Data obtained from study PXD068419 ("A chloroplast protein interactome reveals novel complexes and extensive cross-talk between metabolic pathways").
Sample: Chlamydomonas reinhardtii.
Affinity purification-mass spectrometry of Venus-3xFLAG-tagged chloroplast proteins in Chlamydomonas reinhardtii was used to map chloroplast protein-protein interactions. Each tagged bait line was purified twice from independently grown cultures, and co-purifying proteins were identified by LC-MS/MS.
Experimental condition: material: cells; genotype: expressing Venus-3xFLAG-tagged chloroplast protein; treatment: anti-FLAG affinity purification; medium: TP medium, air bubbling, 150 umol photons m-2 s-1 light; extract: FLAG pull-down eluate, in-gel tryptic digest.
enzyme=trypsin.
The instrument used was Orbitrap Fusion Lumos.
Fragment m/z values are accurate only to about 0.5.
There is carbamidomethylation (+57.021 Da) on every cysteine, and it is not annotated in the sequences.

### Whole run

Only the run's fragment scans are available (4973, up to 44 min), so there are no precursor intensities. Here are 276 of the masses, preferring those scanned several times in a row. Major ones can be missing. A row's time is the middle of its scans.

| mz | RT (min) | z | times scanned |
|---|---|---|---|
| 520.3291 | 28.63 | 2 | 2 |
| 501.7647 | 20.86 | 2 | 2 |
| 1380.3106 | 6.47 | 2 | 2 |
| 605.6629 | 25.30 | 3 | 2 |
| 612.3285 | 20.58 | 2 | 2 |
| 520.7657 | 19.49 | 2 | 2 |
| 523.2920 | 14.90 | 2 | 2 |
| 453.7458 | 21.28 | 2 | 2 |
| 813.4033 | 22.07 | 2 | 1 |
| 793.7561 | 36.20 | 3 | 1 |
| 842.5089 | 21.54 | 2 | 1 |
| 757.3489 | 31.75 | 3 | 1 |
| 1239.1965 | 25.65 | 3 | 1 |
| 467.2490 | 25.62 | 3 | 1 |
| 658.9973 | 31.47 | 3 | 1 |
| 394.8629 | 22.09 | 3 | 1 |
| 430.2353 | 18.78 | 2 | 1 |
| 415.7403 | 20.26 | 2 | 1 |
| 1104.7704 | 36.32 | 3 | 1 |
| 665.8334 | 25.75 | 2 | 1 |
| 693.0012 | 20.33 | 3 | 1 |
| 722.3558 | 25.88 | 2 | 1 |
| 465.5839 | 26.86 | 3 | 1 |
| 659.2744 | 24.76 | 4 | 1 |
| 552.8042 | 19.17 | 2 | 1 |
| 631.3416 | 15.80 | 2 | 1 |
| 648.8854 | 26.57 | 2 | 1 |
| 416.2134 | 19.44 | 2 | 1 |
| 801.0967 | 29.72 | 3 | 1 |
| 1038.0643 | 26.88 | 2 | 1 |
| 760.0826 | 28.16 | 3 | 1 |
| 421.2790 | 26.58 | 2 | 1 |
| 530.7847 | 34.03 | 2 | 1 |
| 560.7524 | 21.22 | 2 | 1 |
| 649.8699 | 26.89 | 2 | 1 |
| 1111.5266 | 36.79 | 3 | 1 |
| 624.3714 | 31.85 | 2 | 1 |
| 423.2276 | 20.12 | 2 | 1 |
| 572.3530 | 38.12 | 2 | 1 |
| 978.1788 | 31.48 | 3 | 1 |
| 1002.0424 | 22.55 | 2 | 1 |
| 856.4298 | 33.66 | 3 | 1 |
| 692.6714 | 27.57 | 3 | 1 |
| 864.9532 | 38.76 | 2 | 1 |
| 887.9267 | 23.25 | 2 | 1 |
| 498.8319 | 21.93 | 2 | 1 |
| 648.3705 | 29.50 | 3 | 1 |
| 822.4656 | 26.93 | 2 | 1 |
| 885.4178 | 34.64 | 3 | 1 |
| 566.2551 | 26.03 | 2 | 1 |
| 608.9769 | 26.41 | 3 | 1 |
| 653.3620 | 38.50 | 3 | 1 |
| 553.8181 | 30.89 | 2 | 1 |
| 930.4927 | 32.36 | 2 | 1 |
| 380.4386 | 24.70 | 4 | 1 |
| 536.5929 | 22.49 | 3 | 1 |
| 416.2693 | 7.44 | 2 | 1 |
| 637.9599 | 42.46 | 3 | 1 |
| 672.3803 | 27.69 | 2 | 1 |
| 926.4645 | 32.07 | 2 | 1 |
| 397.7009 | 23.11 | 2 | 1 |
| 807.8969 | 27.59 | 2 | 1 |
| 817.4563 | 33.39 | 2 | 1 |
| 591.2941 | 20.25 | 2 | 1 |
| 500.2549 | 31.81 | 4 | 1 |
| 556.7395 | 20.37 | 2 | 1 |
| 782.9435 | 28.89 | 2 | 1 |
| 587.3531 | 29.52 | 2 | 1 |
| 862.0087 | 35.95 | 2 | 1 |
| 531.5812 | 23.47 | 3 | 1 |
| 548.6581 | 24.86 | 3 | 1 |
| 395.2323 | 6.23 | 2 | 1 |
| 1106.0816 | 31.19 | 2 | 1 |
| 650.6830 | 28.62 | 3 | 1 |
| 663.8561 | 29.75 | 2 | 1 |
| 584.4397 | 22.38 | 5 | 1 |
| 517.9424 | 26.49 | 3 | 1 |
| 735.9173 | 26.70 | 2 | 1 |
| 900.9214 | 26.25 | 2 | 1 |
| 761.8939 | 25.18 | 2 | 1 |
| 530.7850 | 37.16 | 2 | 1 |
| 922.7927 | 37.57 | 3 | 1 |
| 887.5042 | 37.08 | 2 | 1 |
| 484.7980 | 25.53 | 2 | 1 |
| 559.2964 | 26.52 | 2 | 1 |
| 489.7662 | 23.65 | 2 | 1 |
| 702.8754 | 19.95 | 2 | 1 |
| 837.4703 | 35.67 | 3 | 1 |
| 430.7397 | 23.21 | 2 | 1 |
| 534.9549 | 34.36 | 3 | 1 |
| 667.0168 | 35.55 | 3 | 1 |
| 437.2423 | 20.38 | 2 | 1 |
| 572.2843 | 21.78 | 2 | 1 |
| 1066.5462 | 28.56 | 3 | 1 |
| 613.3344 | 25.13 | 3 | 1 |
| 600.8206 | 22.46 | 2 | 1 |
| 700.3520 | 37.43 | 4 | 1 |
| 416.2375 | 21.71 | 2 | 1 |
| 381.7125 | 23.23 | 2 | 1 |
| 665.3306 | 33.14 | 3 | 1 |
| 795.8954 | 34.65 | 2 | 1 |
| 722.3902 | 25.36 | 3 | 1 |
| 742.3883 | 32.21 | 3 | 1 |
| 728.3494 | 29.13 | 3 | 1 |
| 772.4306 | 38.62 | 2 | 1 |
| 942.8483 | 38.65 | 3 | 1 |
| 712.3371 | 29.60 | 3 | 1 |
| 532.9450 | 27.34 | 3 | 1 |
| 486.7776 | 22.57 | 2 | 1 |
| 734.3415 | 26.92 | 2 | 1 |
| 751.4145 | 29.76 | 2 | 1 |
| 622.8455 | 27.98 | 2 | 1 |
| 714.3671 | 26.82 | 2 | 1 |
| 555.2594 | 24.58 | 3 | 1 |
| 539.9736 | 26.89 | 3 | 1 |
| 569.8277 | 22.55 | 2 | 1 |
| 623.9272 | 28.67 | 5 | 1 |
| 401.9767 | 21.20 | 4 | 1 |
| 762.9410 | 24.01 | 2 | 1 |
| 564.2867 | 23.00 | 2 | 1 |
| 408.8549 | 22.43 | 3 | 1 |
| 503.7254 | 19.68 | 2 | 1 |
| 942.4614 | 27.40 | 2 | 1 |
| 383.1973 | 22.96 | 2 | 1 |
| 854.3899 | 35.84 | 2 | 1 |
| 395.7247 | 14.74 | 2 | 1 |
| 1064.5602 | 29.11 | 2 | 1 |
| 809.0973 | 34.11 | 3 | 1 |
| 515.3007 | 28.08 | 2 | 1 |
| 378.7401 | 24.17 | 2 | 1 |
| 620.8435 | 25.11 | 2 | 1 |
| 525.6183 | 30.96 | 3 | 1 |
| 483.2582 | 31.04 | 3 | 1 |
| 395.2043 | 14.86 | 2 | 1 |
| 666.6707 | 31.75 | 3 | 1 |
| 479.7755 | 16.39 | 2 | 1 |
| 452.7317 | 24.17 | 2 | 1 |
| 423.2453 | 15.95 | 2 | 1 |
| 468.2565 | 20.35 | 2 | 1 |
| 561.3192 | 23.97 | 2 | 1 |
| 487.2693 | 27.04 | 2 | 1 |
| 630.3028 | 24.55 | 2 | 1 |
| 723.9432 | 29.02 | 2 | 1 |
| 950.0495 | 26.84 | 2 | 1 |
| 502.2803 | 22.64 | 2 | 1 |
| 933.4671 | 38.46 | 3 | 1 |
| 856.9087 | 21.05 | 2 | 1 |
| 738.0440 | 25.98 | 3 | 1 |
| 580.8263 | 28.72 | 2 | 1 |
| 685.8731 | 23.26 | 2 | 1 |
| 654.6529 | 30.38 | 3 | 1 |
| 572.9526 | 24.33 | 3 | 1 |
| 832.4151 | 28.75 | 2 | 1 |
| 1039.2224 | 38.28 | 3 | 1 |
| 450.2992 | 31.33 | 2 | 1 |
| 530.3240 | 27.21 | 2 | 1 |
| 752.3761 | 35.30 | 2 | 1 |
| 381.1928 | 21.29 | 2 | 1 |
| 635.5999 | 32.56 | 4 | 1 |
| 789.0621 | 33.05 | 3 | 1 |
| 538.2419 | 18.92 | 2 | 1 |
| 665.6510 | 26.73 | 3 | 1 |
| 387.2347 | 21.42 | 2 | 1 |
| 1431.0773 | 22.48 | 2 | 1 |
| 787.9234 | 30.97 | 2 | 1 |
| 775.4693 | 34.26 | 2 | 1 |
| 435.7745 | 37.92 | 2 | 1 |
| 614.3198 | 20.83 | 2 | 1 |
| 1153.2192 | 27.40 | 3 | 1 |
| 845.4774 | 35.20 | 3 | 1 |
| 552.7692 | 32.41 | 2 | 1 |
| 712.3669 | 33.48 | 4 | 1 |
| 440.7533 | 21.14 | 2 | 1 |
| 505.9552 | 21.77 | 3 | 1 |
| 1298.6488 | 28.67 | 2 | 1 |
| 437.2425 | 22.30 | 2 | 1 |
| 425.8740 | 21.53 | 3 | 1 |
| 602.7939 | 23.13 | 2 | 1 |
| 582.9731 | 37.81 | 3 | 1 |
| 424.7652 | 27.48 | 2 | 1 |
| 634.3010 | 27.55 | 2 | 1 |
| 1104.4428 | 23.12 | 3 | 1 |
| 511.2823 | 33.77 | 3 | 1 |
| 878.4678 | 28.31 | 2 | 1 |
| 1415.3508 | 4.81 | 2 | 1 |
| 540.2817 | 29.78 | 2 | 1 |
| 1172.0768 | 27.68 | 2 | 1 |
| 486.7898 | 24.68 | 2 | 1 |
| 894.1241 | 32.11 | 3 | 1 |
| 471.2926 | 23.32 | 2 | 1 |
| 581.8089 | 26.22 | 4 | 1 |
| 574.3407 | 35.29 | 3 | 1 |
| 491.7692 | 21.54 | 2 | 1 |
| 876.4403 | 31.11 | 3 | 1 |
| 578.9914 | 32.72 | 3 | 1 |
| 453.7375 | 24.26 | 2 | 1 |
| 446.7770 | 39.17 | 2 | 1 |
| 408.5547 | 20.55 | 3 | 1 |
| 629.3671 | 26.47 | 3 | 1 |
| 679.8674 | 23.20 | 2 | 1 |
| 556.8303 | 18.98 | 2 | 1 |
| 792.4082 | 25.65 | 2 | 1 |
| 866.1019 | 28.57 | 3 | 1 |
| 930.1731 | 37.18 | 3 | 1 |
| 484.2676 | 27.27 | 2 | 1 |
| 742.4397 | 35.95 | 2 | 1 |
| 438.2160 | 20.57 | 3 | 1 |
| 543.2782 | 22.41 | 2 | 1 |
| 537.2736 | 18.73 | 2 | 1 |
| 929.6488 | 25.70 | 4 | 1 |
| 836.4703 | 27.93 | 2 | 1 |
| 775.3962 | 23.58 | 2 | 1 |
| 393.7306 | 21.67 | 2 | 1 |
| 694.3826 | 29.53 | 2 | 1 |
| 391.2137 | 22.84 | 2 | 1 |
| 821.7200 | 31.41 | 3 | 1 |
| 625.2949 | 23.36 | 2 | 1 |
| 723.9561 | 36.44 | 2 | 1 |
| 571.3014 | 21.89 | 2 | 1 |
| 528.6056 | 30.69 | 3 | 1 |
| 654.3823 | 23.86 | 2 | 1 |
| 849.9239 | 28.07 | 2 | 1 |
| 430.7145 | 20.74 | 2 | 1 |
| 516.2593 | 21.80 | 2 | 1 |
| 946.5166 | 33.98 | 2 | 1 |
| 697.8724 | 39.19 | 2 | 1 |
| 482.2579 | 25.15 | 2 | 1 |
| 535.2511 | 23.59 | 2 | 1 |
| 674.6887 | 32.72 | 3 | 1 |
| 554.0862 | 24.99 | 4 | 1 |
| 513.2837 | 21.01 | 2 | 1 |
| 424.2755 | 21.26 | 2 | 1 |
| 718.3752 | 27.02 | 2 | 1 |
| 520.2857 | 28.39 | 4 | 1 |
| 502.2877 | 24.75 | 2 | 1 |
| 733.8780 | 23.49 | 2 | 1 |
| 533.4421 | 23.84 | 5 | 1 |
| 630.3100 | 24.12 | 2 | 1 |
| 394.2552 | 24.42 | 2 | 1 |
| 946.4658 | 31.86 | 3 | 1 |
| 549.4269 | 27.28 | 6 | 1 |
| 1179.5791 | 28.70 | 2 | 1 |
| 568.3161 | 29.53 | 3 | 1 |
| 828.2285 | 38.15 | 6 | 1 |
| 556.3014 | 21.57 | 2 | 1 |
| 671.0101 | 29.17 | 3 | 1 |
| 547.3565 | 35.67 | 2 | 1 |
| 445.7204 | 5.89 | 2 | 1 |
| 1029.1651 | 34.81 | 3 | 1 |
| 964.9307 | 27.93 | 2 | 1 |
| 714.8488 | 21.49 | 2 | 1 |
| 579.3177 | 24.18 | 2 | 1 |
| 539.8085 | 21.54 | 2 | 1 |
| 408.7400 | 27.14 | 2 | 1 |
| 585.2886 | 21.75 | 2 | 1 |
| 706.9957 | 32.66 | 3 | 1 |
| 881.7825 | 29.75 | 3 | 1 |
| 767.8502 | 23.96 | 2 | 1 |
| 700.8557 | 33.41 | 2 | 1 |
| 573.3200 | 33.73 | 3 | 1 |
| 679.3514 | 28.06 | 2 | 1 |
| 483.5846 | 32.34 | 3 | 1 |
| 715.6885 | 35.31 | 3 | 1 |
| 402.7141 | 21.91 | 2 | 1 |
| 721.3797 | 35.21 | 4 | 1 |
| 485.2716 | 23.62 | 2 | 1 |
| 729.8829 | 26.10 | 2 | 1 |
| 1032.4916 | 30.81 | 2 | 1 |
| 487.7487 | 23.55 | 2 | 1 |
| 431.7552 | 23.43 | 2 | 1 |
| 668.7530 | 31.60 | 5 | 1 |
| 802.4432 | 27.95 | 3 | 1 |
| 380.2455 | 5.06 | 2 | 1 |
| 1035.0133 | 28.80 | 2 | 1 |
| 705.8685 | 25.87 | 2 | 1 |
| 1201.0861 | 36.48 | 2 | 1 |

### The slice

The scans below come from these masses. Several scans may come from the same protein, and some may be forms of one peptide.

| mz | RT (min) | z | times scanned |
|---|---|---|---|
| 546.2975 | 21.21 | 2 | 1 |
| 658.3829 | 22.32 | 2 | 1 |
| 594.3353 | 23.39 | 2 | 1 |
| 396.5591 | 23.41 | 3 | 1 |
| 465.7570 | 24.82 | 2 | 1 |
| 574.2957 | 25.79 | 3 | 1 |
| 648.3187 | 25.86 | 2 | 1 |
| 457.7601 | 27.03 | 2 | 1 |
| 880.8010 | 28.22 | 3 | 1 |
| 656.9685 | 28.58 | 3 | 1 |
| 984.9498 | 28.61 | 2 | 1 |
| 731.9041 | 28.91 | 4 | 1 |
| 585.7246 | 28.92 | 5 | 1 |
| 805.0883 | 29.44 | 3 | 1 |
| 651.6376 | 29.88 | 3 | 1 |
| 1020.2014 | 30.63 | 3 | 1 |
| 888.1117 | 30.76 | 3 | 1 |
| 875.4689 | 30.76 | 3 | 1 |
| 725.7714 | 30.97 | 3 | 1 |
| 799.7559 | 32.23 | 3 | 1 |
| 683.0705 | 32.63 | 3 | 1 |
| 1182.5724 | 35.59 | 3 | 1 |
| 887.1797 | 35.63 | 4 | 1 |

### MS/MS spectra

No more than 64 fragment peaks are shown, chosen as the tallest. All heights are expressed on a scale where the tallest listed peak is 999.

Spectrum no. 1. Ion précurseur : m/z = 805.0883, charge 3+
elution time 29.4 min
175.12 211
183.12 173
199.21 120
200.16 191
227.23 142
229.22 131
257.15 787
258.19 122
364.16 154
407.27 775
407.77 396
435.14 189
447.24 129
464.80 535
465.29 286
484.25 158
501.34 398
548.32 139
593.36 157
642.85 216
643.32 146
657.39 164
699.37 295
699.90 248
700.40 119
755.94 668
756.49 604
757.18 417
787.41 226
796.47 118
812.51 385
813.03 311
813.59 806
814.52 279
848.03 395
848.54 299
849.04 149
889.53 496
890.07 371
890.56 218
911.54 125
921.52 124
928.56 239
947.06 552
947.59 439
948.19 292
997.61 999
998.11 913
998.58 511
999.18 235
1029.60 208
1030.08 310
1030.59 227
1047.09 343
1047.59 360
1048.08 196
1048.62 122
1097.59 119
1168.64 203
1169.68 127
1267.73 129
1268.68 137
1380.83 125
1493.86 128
Proposed peptides:
* GAQVTDM(+15.99)AIIIVAADDGVRPQTR, 99%
Marked peaks:
  813.59 y7
  257.15 b3
  407.27 y7^2
  755.94 y14^2
  756.49 y6
  464.80 y8^2
  501.34 y4
  848.03 y16^2
  812.51 y15^2
  699.37 y13^2
  814.52 y7 isotope
  928.56 y8
  642.85 y12^2
  175.12 y1
  1029.60 y19^2
  1168.64 y11-NH3
  657.39 y5
  484.25 y4-NH3
  593.36 y11^2
  229.22 a3 or b5^2
  1493.86 y14-NH3
  1169.68 y11-NH3 isotope
  911.54 y8-NH3
  921.52 y17^2
  1097.59 y10-NH3
  796.47 y7-NH3

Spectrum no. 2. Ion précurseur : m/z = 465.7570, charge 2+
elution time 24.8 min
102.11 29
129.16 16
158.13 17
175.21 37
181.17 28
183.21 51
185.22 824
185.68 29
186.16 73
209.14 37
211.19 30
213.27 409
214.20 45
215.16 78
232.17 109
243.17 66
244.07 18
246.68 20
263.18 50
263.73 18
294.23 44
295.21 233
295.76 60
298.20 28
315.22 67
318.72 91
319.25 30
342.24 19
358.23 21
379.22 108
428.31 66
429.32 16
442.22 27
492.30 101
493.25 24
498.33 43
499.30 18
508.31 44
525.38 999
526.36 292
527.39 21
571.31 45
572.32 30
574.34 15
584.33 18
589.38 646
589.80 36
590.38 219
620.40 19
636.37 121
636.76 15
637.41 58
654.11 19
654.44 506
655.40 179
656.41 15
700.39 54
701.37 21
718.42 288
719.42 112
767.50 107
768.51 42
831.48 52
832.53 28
Proposed peptides:
* VLEPLM(+15.99)GR, 99%
Marked peaks:
  185.22 a2
  589.38 y5
  213.27 b2
  718.42 y6
  295.21 y5^2
  719.42 y6 isotope
  232.17 y2
  379.22 y3
  492.30 y4
  215.16 y2-NH3
  700.39 y6-H2O
  831.48 y7
  571.31 y5-H2O
  175.21 y1
  832.53 y7 isotope
  493.25 y4 isotope
  342.24 b3

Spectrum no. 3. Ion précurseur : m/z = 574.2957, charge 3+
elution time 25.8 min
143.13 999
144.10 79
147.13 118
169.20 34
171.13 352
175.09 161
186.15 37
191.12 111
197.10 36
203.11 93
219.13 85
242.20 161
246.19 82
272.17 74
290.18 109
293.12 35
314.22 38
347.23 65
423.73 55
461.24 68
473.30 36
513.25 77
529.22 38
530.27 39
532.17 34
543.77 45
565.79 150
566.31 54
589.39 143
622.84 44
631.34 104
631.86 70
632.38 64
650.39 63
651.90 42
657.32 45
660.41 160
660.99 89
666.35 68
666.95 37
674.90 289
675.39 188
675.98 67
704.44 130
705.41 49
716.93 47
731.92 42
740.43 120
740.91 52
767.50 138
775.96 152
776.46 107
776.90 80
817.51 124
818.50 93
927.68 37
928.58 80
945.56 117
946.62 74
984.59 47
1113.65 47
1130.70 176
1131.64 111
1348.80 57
Proposed peptides:
* GIAMSMGQQLDKNTVK, 99%
Marked peaks:
  143.13 a2
  171.13 b2
  674.90 y12^2
  1130.70 y10
  242.20 b3
  775.96 y14^2
  565.79 y10^2
  589.39 y5
  704.44 y6
  817.51 y7
  740.43 y13^2
  147.13 y1
  945.56 y8
  1131.64 y10 isotope
  246.19 y2
  928.58 y8-NH3
  946.62 y8 isotope
  461.24 y4
  347.23 y3
  1348.80 y12
  705.41 y6 isotope
  1113.65 y10-NH3
  473.30 y8^2

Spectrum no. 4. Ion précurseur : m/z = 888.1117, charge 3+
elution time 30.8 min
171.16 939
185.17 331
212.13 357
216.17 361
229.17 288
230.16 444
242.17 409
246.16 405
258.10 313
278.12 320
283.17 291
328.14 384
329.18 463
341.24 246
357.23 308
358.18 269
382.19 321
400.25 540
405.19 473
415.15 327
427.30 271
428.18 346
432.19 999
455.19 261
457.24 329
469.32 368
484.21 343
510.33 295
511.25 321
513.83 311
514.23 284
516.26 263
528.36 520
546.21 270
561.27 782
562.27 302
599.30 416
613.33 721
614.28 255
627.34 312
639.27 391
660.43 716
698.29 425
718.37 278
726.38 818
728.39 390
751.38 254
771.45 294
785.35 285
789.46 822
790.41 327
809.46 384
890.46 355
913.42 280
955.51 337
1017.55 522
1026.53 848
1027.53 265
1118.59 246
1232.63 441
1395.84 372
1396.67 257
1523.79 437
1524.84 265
Proposed peptides:
* VAAGEAGGITQAIGAYNTEVEVEGEVK, 99%
Marked peaks:
  432.19 y4
  171.16 b2
  1026.53 b12
  789.46 y7
  726.38 b9
  561.27 y5
  613.33 b8
  660.43 y6
  1017.55 y9
  1232.63 y11
  1523.79 y14
  599.30 b14^2
  242.17 b3
  246.16 y2
  809.46 b10-H2O
  1395.84 y12
  428.18 b5
  955.51 b11
  790.41 y7 isotope
  562.27 y5 isotope
  771.45 y7-H2O
  229.17 y2-NH3
  1524.84 y14 isotope
  1027.53 b12 isotope
  1396.67 y12 isotope
  614.28 b8 isotope
  1118.59 y10

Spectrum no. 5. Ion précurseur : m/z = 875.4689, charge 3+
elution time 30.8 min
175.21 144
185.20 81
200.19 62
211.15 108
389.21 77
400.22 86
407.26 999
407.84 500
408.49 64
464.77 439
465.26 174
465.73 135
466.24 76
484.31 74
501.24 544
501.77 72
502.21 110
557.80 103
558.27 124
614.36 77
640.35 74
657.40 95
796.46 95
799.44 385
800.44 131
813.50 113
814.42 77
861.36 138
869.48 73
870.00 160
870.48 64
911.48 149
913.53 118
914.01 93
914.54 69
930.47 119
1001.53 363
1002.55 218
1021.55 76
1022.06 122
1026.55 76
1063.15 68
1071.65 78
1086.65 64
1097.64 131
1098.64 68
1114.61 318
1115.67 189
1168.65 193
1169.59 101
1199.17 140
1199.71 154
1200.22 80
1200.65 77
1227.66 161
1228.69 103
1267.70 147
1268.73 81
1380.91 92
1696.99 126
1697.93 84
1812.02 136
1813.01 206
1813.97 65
Compared with scan 1, the neutral mass is about 211.14 Da heavier. Shared peaks include scan 1's y1, y4, y5, y7, y7^2 and y8^2.
Proposed peptides:
* ARGAQVTDMAIIIVAADDGVRPQTR, 99%
Marked peaks:
  407.26 y7^2
  501.24 y4
  464.77 y8^2
  799.44 b8
  1001.53 b10
  1114.61 y10 or b11
  1002.55 b10 isotope
  1168.65 y11-NH3
  1227.66 b12
  911.48 y8-NH3
  1267.70 y12-NH3
  175.21 y1
  1199.17 y23^2
  1812.02 b18
  800.44 b8 isotope
  1097.64 b11-NH3 or y10-NH3
  1696.99 b17
  930.47 b9
  913.53 y17^2 or b9-NH3
  813.50 y7
  211.15 b2-NH3
  557.80 b11^2 or y10^2
  1228.69 b12 isotope
  1169.59 y11-NH3 isotope
  796.46 y7-NH3
  657.40 y5
  400.22 b8^2
  1697.93 b17 isotope
  1268.73 y12-NH3 isotope
  614.36 b12^2
  1026.55 y9-NH3
  1021.55 y19^2
  640.35 y5-NH3
  869.48 precursor-H2O^3
  1086.65 a11
  200.19 a2

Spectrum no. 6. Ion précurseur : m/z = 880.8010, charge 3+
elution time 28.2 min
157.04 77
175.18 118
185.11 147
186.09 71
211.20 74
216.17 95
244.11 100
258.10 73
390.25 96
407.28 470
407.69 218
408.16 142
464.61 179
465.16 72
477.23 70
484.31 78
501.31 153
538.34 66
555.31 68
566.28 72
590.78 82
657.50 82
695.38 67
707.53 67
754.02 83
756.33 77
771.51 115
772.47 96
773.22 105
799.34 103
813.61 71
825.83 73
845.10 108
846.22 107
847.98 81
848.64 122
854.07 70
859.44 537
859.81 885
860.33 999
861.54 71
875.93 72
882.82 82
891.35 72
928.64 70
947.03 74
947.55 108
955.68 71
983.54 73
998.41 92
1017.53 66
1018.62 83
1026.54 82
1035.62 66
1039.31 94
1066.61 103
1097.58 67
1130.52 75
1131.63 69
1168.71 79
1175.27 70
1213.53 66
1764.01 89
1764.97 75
Against scan 5, the neutral mass is about 16.00 Da heavier. Recurring here: scan 5's y1, y4, y5, y7 and y7^2. Moved by the same mass: that scan's b10 to 1017.53.
Proposed peptides:
* ARGAQVTDM(+15.99)AIIIVAADDGVRPQTR, 90%
Marked peaks:
  407.28 y7^2
  501.31 y4
  175.18 y1
  771.51 a8
  799.34 b8 or b16^2
  1026.54 y9-NH3
  657.50 y5
  847.98 y16^2 or b17-H2O^2
  1168.71 y11-NH3
  157.04 y1-H2O
  1130.52 b11
  211.20 b2-NH3
  258.10 y2-H2O
  983.54 b20-H2O^2
  813.61 y7
  928.64 y8
  555.31 a6
  1097.58 y10-NH3
  1017.53 b10

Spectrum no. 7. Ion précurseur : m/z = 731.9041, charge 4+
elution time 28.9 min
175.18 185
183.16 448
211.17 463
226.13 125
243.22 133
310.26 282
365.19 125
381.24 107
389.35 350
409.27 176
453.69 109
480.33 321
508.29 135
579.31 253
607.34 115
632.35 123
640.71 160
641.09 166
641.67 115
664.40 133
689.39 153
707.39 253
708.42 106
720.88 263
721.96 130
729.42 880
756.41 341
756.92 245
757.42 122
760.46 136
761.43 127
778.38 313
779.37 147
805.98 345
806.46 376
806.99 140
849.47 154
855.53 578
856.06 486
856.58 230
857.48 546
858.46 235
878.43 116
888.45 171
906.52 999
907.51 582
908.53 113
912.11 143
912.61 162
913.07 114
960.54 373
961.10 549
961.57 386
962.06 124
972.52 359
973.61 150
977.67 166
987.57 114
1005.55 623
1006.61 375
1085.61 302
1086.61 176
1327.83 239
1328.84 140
Proposed peptides:
* EAVAHAQAAGVPIVVAINKIDKPGADVDR, 99%
Marked peaks:
  906.52 b10
  729.42 y7
  1005.55 b11
  907.51 b10 isotope
  855.53 y16^2
  857.48 y8
  183.16 b2-H2O
  1006.61 b11 isotope
  960.54 y18^2
  972.52 y9
  389.35 y3
  805.98 y15^2
  756.41 y14^2
  480.33 a5
  778.38 b8
  1085.61 y10
  720.88 y13^2
  579.31 b6
  707.39 b7
  1327.83 y12
  858.46 y8 isotope
  175.18 y1
  1086.61 y10 isotope
  888.45 b10-H2O
  641.09 y18^3
  849.47 b9
  689.39 b7-H2O
  973.61 y9 isotope
  779.37 b8 isotope
  1328.84 y12 isotope
  760.46 b8-H2O
  508.29 b5
  664.40 y12^2
  365.19 y7^2
  632.35 y6
  607.34 y11^2
  987.57 b11-H2O
  453.69 b10^2
  708.42 b7 isotope

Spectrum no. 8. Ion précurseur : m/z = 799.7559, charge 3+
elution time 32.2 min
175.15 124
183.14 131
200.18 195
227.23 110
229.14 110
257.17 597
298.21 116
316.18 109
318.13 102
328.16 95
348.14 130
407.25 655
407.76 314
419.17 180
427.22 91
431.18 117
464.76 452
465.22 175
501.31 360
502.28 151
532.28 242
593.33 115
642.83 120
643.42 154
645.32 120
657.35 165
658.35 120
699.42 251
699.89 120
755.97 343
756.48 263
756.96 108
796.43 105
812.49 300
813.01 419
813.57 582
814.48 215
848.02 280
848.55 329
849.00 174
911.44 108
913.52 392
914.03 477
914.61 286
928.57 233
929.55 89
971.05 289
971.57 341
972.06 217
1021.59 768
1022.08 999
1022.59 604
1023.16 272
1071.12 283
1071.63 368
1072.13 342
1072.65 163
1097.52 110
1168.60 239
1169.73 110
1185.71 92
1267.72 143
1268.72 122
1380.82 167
Relative to scan 1, this peptide measures about 16.00 Da lighter. The peaks in common include scan 1's y7^2, y8, y8^2, y11^2, y13^2, y14^2, y15^2 and y16^2. Moved by the same mass, divided by the ion's charge: that scan's y17^2 to 913.52, y19^2 to 1021.59.
Proposed peptides:
* GAQVTDMAIIIVAADDGVRPQTR, 99%
Marked peaks:
  1021.59 y19^2
  407.25 y7^2
  257.17 b3
  813.57 y7
  464.76 y8^2
  913.52 y17^2
  501.31 y4
  755.97 y14^2
  812.49 y15^2
  971.05 y18^2
  1071.12 y20^2
  848.02 y16^2
  756.48 y6
  699.42 y13^2
  1168.60 y11-NH3
  928.57 y8
  814.48 y7 isotope
  657.35 y5
  502.28 y4 isotope
  175.15 y1
  642.83 y12^2 or b13^2
  593.33 y11^2
  1097.52 y10-NH3
  1169.73 y11-NH3 isotope
  229.14 a3
  796.43 y7-NH3
  1185.71 y11
  929.55 y8 isotope

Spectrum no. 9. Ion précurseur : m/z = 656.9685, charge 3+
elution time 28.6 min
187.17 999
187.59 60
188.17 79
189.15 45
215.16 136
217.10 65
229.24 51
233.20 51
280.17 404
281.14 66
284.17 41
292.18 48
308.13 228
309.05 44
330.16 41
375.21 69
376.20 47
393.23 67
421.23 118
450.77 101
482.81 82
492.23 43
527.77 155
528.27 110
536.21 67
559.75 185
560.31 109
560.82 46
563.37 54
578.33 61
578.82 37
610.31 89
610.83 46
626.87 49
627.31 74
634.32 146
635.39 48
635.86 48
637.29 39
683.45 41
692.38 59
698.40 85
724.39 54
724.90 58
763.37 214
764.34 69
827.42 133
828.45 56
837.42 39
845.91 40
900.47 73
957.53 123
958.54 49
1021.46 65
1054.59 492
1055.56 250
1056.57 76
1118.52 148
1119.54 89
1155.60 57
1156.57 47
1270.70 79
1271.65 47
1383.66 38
Proposed peptides:
* TICFLDTPGHEAFSAM(+15.99)R, 99%
Marked peaks:
  187.17 a2
  559.75 y10^2
  1118.52 y10
  215.16 b2
  827.42 y7
  610.31 y11^2 or y5-NH3
  1119.54 y10 isotope
  698.40 y6
  482.81 y8^2
  627.31 y5
  393.23 y3
  1021.46 y9
  828.45 y7 isotope
  724.39 y13^2
  635.39 b5

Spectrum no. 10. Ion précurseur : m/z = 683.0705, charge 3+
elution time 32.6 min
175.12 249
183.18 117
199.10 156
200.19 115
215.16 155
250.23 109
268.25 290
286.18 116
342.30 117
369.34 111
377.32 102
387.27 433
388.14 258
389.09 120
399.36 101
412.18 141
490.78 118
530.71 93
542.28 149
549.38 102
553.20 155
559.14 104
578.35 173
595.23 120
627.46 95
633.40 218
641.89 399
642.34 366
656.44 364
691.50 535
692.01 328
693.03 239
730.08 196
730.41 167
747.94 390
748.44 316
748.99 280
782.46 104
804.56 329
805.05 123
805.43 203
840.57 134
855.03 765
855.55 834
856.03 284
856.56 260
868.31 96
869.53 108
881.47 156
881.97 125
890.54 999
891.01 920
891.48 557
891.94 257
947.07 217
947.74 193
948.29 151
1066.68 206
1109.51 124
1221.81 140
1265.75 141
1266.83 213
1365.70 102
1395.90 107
Proposed peptides:
* GPIATLLVQAGTLRPGDIVR, 99%
Marked peaks:
  890.54 y17^2
  855.03 y16^2
  691.50 y13^2
  387.27 y3
  641.89 y12^2
  747.94 y14^2
  656.44 y6
  804.56 y15^2
  268.25 b3
  175.12 y1
  947.07 y18^2
  553.20 b6 or b12-H2O^2
  542.28 y10^2 or y5-NH3
  369.34 y3-H2O
  250.23 b3-H2O
  559.14 y5

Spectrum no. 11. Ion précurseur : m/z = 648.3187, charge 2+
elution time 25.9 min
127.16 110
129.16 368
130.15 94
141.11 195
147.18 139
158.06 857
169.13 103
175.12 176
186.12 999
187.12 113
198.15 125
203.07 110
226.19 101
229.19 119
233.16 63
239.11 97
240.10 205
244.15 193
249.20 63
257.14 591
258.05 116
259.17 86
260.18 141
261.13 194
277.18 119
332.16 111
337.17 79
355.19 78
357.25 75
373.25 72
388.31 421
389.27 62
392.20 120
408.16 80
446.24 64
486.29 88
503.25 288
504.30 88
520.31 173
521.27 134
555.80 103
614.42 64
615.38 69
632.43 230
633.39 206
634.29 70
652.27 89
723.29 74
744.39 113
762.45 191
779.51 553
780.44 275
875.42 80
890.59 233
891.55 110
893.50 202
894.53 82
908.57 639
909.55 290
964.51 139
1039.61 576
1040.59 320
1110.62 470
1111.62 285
Proposed peptides:
* NAAMEFEDKLK, 99%
Marked peaks:
  186.12 b2
  158.06 a2
  908.57 y7
  257.14 b3
  1039.61 y8
  779.51 y6
  1110.62 y9
  388.31 y3
  129.16 y1-H2O
  1040.59 y8 isotope
  909.55 y7 isotope
  503.25 y4
  1111.62 y9 isotope
  780.44 y6 isotope
  632.43 y5
  240.10 b3-NH3
  762.45 y6-NH3
  520.31 y8^2
  260.18 y2
  147.18 y1
  229.19 a3
  555.80 y9^2
  169.13 b2-NH3
  239.11 b3-H2O
  504.30 y4 isotope
  615.38 y5-NH3
  614.42 y5-H2O
  389.27 y3 isotope

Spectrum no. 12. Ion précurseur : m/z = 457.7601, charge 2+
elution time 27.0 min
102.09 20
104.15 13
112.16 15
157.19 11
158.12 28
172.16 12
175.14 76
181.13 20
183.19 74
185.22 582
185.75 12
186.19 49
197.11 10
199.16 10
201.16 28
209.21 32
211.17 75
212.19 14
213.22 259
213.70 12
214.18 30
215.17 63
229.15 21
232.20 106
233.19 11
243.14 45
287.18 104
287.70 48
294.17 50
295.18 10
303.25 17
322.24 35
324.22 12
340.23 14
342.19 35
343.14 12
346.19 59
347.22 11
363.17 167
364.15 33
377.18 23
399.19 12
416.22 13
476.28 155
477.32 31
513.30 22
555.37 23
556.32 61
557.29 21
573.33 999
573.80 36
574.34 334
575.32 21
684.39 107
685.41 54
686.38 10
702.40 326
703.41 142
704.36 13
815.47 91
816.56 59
Compared with scan 2, this peptide measures about 15.99 Da lighter. Recurring here: that scan's b2, b3, y1 and y2. Shifted by that mass, divided by the ion's charge: scan 2's y3 to 363.17, y4 to 476.28, y5 to 573.33, y5^2 to 287.18, y6 to 702.40.
Proposed peptides:
* VLEPLMGR, 99%
Marked peaks:
  573.33 y5
  185.22 a2
  702.40 y6
  213.22 b2
  363.17 y3
  476.28 y4
  703.41 y6 isotope
  684.39 y6-H2O
  232.20 y2
  287.18 y5^2
  815.47 y7
  175.14 y1
  215.17 y2-NH3
  556.32 y5-NH3
  346.19 y3-NH3
  816.56 y7 isotope
  342.19 b3
  364.15 y3 isotope
  477.32 y4 isotope
  158.12 y1-NH3
  555.37 y5-H2O
  557.29 y5-NH3 isotope

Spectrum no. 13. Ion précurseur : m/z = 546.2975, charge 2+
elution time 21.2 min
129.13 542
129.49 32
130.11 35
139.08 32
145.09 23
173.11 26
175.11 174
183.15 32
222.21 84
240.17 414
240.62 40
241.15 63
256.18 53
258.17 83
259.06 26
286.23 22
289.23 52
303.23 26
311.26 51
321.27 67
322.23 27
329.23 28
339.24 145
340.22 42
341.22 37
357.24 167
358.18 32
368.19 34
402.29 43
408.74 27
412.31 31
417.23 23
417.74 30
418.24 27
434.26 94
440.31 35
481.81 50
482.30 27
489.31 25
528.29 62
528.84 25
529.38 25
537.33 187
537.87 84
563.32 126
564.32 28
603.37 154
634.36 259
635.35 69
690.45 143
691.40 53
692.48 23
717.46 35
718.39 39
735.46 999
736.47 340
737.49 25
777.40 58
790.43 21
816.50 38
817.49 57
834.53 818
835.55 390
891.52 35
Proposed peptides:
* EKVTAEMKR, 99%
Marked peaks:
  735.46 y6
  834.53 y7
  240.17 b2-H2O
  835.55 y7 isotope
  736.47 y6 isotope
  634.36 y5
  537.33 precursor-H2O^2
  175.11 y1
  357.24 b3
  339.24 b3-H2O
  563.32 y4
  434.26 y3
  258.17 b2
  635.35 y5 isotope
  817.49 y7-NH3
  481.81 y8^2
  718.39 y6-NH3
  816.50 y7-H2O
  440.31 b4-H2O
  717.46 y6-H2O
  368.19 y6^2
  358.18 b3 isotope
  417.74 y7^2
  564.32 y4 isotope
  329.23 a3
  303.23 y2
  417.23 y3-NH3
  286.23 y2-NH3

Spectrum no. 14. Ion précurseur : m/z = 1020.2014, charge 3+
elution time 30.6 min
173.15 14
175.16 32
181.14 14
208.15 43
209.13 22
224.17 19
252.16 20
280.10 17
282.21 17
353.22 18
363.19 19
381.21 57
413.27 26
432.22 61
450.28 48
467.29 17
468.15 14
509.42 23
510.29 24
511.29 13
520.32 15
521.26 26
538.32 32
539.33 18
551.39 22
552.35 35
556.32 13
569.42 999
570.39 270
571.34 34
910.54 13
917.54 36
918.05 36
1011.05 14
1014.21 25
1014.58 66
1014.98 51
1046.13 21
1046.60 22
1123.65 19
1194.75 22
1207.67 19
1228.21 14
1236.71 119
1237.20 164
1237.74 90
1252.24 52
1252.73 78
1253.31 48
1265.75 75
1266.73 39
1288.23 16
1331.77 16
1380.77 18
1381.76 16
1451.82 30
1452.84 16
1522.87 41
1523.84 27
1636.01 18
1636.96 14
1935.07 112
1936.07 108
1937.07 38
Proposed peptides:
* QPATSAPTTLAADAAAAAGGSQLVRPDPPSLR, 60%
Marked peaks:
  569.42 y5
  570.39 y5 isotope
  1236.71 b27-H2O^2
  381.21 b4-NH3
  1252.24 y26^2
  208.15 b2-H2O
  917.54 y19^2
  552.35 y5-NH3
  538.32 b6-H2O
  175.16 y1
  1014.21 precursor-H2O^3
  1194.75 y25-H2O^2
  551.39 y5-H2O
  1046.13 y22^2
  556.32 b6

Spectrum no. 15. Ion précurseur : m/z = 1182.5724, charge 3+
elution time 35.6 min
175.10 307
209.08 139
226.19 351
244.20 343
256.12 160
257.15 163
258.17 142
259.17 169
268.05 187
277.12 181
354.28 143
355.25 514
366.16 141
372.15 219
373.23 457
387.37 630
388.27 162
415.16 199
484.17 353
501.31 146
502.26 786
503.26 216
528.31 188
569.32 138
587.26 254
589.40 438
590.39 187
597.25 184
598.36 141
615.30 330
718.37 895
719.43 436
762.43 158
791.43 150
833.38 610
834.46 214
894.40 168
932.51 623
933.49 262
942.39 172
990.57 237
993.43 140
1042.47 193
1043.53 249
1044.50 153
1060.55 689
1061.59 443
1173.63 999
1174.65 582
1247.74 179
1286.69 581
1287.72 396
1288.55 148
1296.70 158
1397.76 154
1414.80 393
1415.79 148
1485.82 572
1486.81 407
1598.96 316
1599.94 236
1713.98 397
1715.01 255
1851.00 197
Proposed peptides:
* DKEEIFEVGDEGM(+15.99)SLHDLAQLLQVDESDIVR, 98%
Marked peaks:
  1173.63 y10
  718.37 y6
  502.26 b4 or y4
  1060.55 y9
  387.37 y3
  932.51 y8
  833.38 y7
  1174.65 y10 isotope
  1286.69 y11
  1485.82 y13
  355.25 b3-H2O
  373.23 b3
  1061.59 y9 isotope
  589.40 y5
  719.43 y6 isotope
  1486.81 y13 isotope
  1713.98 y15
  1287.72 y11 isotope
  1414.80 y12
  226.19 b2-H2O
  244.20 b2
  615.30 b5
  1598.96 y14
  175.10 y1
  933.49 y8 isotope
  1715.01 y15 isotope
  587.26 y10^2 or a5
  1043.53 y9-NH3
  990.57 b8
  1599.94 y14 isotope
  834.46 y7 isotope
  1851.00 y16
  1042.47 y9-H2O
  590.39 y5 isotope
  597.25 b5-H2O
  257.15 y2-NH3
  388.27 y3 isotope
  256.12 y2-H2O
  762.43 b6
  1397.76 y12-NH3
  1044.50 y9-NH3 isotope
  1415.79 y12 isotope

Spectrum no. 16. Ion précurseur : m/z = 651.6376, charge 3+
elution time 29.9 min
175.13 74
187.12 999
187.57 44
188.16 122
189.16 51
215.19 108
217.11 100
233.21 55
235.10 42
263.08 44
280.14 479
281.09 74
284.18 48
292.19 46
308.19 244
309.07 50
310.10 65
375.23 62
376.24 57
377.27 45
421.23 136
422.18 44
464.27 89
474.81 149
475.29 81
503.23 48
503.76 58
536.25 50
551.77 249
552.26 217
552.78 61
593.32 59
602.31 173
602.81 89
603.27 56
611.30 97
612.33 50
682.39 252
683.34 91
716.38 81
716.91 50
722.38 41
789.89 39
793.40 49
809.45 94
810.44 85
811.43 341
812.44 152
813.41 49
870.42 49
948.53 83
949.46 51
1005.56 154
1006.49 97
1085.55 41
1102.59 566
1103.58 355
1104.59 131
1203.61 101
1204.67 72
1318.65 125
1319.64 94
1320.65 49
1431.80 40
Compared with scan 9, this peptide measures about 15.99 Da lighter. The peaks in common include that scan's b2. Shifted by that mass, divided by the ion's charge: scan 9's y5 to 611.30, y6 to 682.39, y7 to 811.43, y10 to 1102.59, y10^2 to 551.77.
Proposed peptides:
* TICFLDTPGHEAFSAMR, 99%
Marked peaks:
  187.12 a2
  1102.59 y10
  1103.58 y10 isotope
  811.43 y7
  682.39 y6
  551.77 y10^2
  602.31 y11^2
  1005.56 y9 or b9
  812.44 y7 isotope
  474.81 y8^2 or b8^2
  1318.65 y12
  215.19 b2
  1203.61 y11
  611.30 y5
  1319.64 y12 isotope
  683.34 y6 isotope
  464.27 y4
  948.53 y8 or b8
  716.38 y13^2
  175.13 y1
  1204.67 y11 isotope
  375.23 b3
  612.33 y5 isotope
  793.40 y7-H2O
  722.38 a6
  1085.55 y10-NH3
  1431.80 y13
  789.89 y14^2

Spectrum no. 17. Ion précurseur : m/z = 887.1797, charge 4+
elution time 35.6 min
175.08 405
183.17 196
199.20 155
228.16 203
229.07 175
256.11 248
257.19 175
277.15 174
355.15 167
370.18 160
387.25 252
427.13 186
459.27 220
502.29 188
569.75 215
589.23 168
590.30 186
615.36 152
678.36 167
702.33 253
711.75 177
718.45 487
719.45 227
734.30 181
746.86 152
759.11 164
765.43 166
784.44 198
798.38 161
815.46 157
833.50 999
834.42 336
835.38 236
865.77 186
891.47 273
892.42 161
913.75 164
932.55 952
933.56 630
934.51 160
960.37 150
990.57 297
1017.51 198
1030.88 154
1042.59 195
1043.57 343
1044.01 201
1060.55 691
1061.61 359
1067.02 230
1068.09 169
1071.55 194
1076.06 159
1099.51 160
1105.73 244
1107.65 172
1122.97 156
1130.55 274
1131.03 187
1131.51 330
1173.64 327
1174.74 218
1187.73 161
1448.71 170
The same neutral mass as scan 15, at another charge and at about the same time. Recurring here: scan 15's b8, y1, y3, y6, y7, y8, y9 and y10.
Proposed peptides:
* DKEEIFEVGDEGM(+15.99)SLHDLAQLLQVDESDIVR, 98%
Marked peaks:
  833.50 y7
  932.55 y8
  1060.55 y9
  933.56 y8 isotope
  718.45 y6
  175.08 y1
  1061.61 y9 isotope
  1043.57 y9-NH3
  834.42 y7 isotope
  1173.64 y10
  990.57 b8
  1130.55 b20^2
  891.47 b7
  387.25 y3
  719.45 y6 isotope
  1174.74 y10 isotope
  1042.59 y9-H2O
  502.29 b4 or y4
  355.15 b3-H2O
  892.42 b7 isotope
  1099.51 y19^2
  815.46 y7-H2O
  1030.88 b18^2
  615.36 b5

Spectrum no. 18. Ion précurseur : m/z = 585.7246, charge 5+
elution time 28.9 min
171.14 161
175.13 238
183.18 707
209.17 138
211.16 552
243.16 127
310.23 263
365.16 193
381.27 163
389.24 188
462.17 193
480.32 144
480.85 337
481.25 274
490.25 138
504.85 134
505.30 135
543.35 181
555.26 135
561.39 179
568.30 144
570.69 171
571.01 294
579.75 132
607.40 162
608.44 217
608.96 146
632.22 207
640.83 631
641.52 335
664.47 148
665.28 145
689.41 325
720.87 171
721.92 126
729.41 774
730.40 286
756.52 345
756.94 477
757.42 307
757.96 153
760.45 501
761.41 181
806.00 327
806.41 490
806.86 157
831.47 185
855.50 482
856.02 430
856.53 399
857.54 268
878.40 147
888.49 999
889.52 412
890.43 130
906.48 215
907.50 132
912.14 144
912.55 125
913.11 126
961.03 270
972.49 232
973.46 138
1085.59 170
Same neutral mass as scan 7, at another charge and at about the same time. Shared peaks include scan 7's y10, y11^2, y12^2, y14^2, y15^2, y16^2, y18^2 and y18^3.
Proposed peptides:
* EAVAHAQAAGVPIVVAINKIDKPGADVDR, 99%
Marked peaks:
  888.49 b10-H2O
  729.41 y7
  183.18 b2-H2O
  640.83 y18^3
  760.45 b8-H2O
  806.41 y15^2
  855.50 y16^2
  889.52 b10-H2O isotope
  756.52 y14^2
  689.41 b7-H2O
  571.01 y16^3
  730.40 y7 isotope
  961.03 y18^2
  175.13 y1
  972.49 y9
  906.48 b10
  632.22 y6
  389.24 y3
  831.47 b9-H2O
  561.39 b6-H2O
  1085.59 y10
  607.40 y11^2
  664.47 y12^2
  480.32 a5
  490.25 b5-H2O
  973.46 y9 isotope
  504.85 y14^3
  907.50 b10 isotope

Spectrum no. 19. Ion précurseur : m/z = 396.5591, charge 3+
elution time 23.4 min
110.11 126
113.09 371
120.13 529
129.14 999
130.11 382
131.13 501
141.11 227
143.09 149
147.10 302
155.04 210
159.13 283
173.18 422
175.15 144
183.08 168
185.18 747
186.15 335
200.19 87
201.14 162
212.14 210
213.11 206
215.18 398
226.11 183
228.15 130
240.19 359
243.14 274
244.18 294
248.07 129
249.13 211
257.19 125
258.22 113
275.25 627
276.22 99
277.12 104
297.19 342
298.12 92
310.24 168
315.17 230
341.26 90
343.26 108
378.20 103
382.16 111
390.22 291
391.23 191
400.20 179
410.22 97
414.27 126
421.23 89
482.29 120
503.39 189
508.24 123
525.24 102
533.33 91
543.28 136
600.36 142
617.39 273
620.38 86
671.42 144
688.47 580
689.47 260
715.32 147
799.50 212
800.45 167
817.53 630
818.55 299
Proposed peptides:
* GTVIEANLDKK, 99%
Marked peaks:
  129.14 y1-H2O
  817.53 y7
  275.25 y2
  688.47 y6
  131.13 a2
  240.19 b3-H2O
  147.10 y1
  818.55 y7 isotope
  390.22 y3
  159.13 b2
  617.39 y5
  689.47 y6 isotope
  141.11 b2-H2O
  503.39 y4
  671.42 y6-NH3
  257.19 y2-H2O
  482.29 b5-H2O
  343.26 b7^2 or a4

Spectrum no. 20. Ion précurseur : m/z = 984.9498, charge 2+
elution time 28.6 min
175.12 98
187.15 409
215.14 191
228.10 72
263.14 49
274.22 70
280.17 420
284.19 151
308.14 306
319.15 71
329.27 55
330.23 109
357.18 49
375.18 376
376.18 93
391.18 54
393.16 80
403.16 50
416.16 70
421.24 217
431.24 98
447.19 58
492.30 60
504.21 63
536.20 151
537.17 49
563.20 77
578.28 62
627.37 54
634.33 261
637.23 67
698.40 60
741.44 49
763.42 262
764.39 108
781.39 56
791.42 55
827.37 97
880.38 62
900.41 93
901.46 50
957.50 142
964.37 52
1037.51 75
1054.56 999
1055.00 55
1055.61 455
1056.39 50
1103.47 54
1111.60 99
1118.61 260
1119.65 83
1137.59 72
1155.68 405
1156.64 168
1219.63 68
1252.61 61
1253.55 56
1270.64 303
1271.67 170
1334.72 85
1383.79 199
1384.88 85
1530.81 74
The same neutral mass as scan 9, in a different charge state and at about the same time. The peaks in common include that scan's b2, y3, y5, y6, y7 and y10.
Proposed peptides:
* TICFLDTPGHEAFSAM(+15.99)R, 99%
Marked peaks:
  187.15 a2
  375.18 b3
  1118.61 y10
  215.14 b2
  175.12 y1
  827.37 y7
  1334.72 y12
  1119.65 y10 isotope
  393.16 y3
  1219.63 y11
  504.21 b4-H2O
  698.40 y6
  627.37 y5
  964.37 y8
  357.18 b3-H2O

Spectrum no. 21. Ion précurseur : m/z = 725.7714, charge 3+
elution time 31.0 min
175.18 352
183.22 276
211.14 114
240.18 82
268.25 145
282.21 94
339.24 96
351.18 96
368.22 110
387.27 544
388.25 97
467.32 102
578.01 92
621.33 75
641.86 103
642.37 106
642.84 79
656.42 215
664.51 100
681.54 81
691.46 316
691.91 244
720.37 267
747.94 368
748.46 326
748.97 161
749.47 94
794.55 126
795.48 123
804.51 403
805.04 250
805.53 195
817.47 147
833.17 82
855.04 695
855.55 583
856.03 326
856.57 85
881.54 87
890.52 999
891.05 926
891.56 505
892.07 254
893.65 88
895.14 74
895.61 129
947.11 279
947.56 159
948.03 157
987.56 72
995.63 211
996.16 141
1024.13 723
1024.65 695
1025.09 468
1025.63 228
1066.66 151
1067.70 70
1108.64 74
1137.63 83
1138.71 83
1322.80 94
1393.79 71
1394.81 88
Compared with scan 10, the neutral mass is about 128.10 Da heavier. Shared peaks include scan 10's y6, y12^2, y13^2, y14^2, y15^2, y16^2, y17^2 and y18^2.
Proposed peptides:
* KGPIATLLVQAGTLRPGDIVR, 99%
Marked peaks:
  890.52 y17^2
  1024.13 y20^2
  855.04 y16^2
  387.27 y3
  804.51 y15^2
  747.94 y14^2
  175.18 y1
  691.46 y13^2
  947.11 y18^2
  656.42 y6
  995.63 y19^2
  1066.66 y10-NH3
  794.55 b8
  368.22 a4
  641.86 y12^2
  467.32 b5
  664.51 b7-NH3 or y19^3
  388.25 y3 isotope
  578.01 y11^2
  893.65 b9
  881.54 y17-H2O^2
  1137.63 y11-NH3
  681.54 b7
  895.14 b18^2
  1067.70 y10-NH3 isotope

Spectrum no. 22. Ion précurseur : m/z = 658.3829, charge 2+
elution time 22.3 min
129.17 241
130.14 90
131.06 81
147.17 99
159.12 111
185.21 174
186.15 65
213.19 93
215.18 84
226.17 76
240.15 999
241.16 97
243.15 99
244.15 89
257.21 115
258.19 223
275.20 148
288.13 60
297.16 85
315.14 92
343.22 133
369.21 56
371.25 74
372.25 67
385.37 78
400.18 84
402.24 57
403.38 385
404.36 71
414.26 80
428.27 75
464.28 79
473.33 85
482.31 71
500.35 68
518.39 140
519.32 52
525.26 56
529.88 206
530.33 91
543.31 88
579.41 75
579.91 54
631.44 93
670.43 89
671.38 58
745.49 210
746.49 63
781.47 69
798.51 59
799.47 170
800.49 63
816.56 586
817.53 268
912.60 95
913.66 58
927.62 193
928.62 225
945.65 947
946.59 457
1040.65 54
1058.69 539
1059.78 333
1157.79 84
Relative to scan 19, this peptide measures about 128.10 Da heavier. Recurring here: scan 19's b2, y1 and y2. Moved by the same mass: scan 19's y3 to 518.39 (y4 here), y4 to 631.44 (y5 here), y5 to 745.49 (y6 here), y6 to 816.56 (y7 here), y7 to 945.65 (y8 here).
Proposed peptides:
* GTVIEANLDKKK, 99%
Marked peaks:
  240.15 b3-H2O
  945.65 y8
  816.56 y7
  1058.69 y9
  946.59 y8 isotope
  403.38 y3
  1059.78 y9 isotope
  817.53 y7 isotope
  129.17 y1-H2O
  928.62 y8-NH3
  258.19 b3
  745.49 y6
  529.88 y9^2
  927.62 y8-H2O
  799.47 y7-NH3
  275.20 y2
  518.39 y4
  343.22 a4
  257.21 y2-H2O
  159.12 b2
  147.17 y1
  631.44 y5
  473.33 y8^2
  1157.79 y10
  464.28 y8-H2O^2
  385.37 y3-H2O
  579.41 y10^2
  371.25 b4
  482.31 b5-H2O
  404.36 y3 isotope
  781.47 b8-NH3
  800.49 y7-NH3 isotope
  746.49 y6 isotope
  1040.65 y9-H2O
  519.32 y4 isotope

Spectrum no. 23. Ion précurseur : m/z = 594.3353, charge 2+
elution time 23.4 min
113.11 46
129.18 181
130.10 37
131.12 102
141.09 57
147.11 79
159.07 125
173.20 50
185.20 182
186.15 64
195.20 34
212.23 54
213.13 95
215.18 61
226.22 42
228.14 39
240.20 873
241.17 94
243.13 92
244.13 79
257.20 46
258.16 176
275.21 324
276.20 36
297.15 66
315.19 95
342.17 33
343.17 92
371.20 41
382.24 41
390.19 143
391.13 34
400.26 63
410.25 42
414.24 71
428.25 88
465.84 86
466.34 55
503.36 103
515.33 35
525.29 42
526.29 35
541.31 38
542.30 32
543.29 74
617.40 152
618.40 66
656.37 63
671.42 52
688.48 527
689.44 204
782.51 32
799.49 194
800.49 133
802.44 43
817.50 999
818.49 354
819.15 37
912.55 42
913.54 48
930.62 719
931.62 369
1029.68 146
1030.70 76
Same neutral mass as scan 19, in a different charge state and at about the same time. Shared peaks include that scan's b2, y1, y2, y3, y4, y5, y6 and y7.
Proposed peptides:
* GTVIEANLDKK, 99%
Marked peaks:
  817.50 y7
  240.20 b3-H2O
  930.62 y8
  688.48 y6
  931.62 y8 isotope
  818.49 y7 isotope
  275.21 y2
  689.44 y6 isotope
  799.49 y7-H2O
  129.18 y1-H2O
  258.16 b3
  617.40 y5
  1029.68 y9
  390.19 y3
  159.07 b2
  503.36 y4
  131.12 a2
  343.17 a4
  465.84 y8^2
  147.11 y1
  1030.70 y9 isotope
  618.40 y5 isotope
  141.09 b2-H2O
  671.42 y6-NH3
  257.20 y2-H2O
  912.55 y8-H2O
  371.20 b4
  515.33 y9^2
  391.13 y3 isotope

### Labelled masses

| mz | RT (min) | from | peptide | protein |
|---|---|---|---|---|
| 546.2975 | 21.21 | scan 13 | EKVTAEMKR | Translation initiation factor IF-2, chloroplastic (A0A2K3DKN2) |
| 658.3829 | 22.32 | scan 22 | GTVIEANLDKKK | Translation initiation factor IF-2, chloroplastic (A0A2K3DKN2) |
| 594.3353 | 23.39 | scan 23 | GTVIEANLDKK | Translation initiation factor IF-2, chloroplastic (A0A2K3DKN2) |
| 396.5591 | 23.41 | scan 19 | GTVIEANLDKK | Translation initiation factor IF-2, chloroplastic (A0A2K3DKN2) |
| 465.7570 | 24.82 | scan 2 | VLEPLM(+15.99)GR | Translation initiation factor IF-2, chloroplastic (A0A2K3DKN2) |
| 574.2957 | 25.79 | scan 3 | GIAMSMGQQLDKNTVK | Translation initiation factor IF-2, chloroplastic (A0A2K3DKN2) |
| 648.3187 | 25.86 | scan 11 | NAAMEFEDKLK | Translation initiation factor IF-2, chloroplastic (A0A2K3DKN2) |
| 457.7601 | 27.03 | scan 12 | VLEPLMGR | Translation initiation factor IF-2, chloroplastic (A0A2K3DKN2) |
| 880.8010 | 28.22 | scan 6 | ARGAQVTDM(+15.99)AIIIVAADDGVRPQTR | Translation initiation factor IF-2, chloroplastic (A0A2K3DKN2) |
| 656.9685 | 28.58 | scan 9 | TICFLDTPGHEAFSAM(+15.99)R | Translation initiation factor IF-2, chloroplastic (A0A2K3DKN2) |
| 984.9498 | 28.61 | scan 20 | TICFLDTPGHEAFSAM(+15.99)R | Translation initiation factor IF-2, chloroplastic (A0A2K3DKN2) |
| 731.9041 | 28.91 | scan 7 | EAVAHAQAAGVPIVVAINKIDKPGADVDR | Translation initiation factor IF-2, chloroplastic (A0A2K3DKN2) |
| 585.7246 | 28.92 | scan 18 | EAVAHAQAAGVPIVVAINKIDKPGADVDR | Translation initiation factor IF-2, chloroplastic (A0A2K3DKN2) |
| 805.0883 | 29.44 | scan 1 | GAQVTDM(+15.99)AIIIVAADDGVRPQTR | Translation initiation factor IF-2, chloroplastic (A0A2K3DKN2) |
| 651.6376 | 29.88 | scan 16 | TICFLDTPGHEAFSAMR | Translation initiation factor IF-2, chloroplastic (A0A2K3DKN2) |
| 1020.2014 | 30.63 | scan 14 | QPATSAPTTLAADAAAAAGGSQLVRPDPPSLR (uncertain) | Translation initiation factor IF-2, chloroplastic (A0A2K3DKN2), if the peptide is right |
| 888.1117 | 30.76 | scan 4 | VAAGEAGGITQAIGAYNTEVEVEGEVK | Translation initiation factor IF-2, chloroplastic (A0A2K3DKN2) |
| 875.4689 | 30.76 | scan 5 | ARGAQVTDMAIIIVAADDGVRPQTR | Translation initiation factor IF-2, chloroplastic (A0A2K3DKN2) |
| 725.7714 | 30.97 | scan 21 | KGPIATLLVQAGTLRPGDIVR | Translation initiation factor IF-2, chloroplastic (A0A2K3DKN2) |
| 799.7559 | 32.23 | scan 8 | GAQVTDMAIIIVAADDGVRPQTR | Translation initiation factor IF-2, chloroplastic (A0A2K3DKN2) |
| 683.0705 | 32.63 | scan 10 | GPIATLLVQAGTLRPGDIVR | Translation initiation factor IF-2, chloroplastic (A0A2K3DKN2) |
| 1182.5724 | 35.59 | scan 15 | DKEEIFEVGDEGM(+15.99)SLHDLAQLLQVDESDIVR | Translation initiation factor IF-2, chloroplastic (A0A2K3DKN2) |
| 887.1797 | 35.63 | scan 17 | DKEEIFEVGDEGM(+15.99)SLHDLAQLLQVDESDIVR | Translation initiation factor IF-2, chloroplastic (A0A2K3DKN2) |

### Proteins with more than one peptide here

- Scans 1, 2, 3, 4, 5, 6, 7, 8, 9, 10, 11, 12, 13, 15, 16, 17, 18, 19, 20, 21, 22 and 23: 14 peptides of Translation initiation factor IF-2, chloroplastic (CHLRE_07g341850v5, A0A2K3DKN2). These scans cover residues 302-309, 321-329, 349-379, 385-400, 466-563, 621-652 and 706-716 of its 966 residues. Scan 14 may belong here too.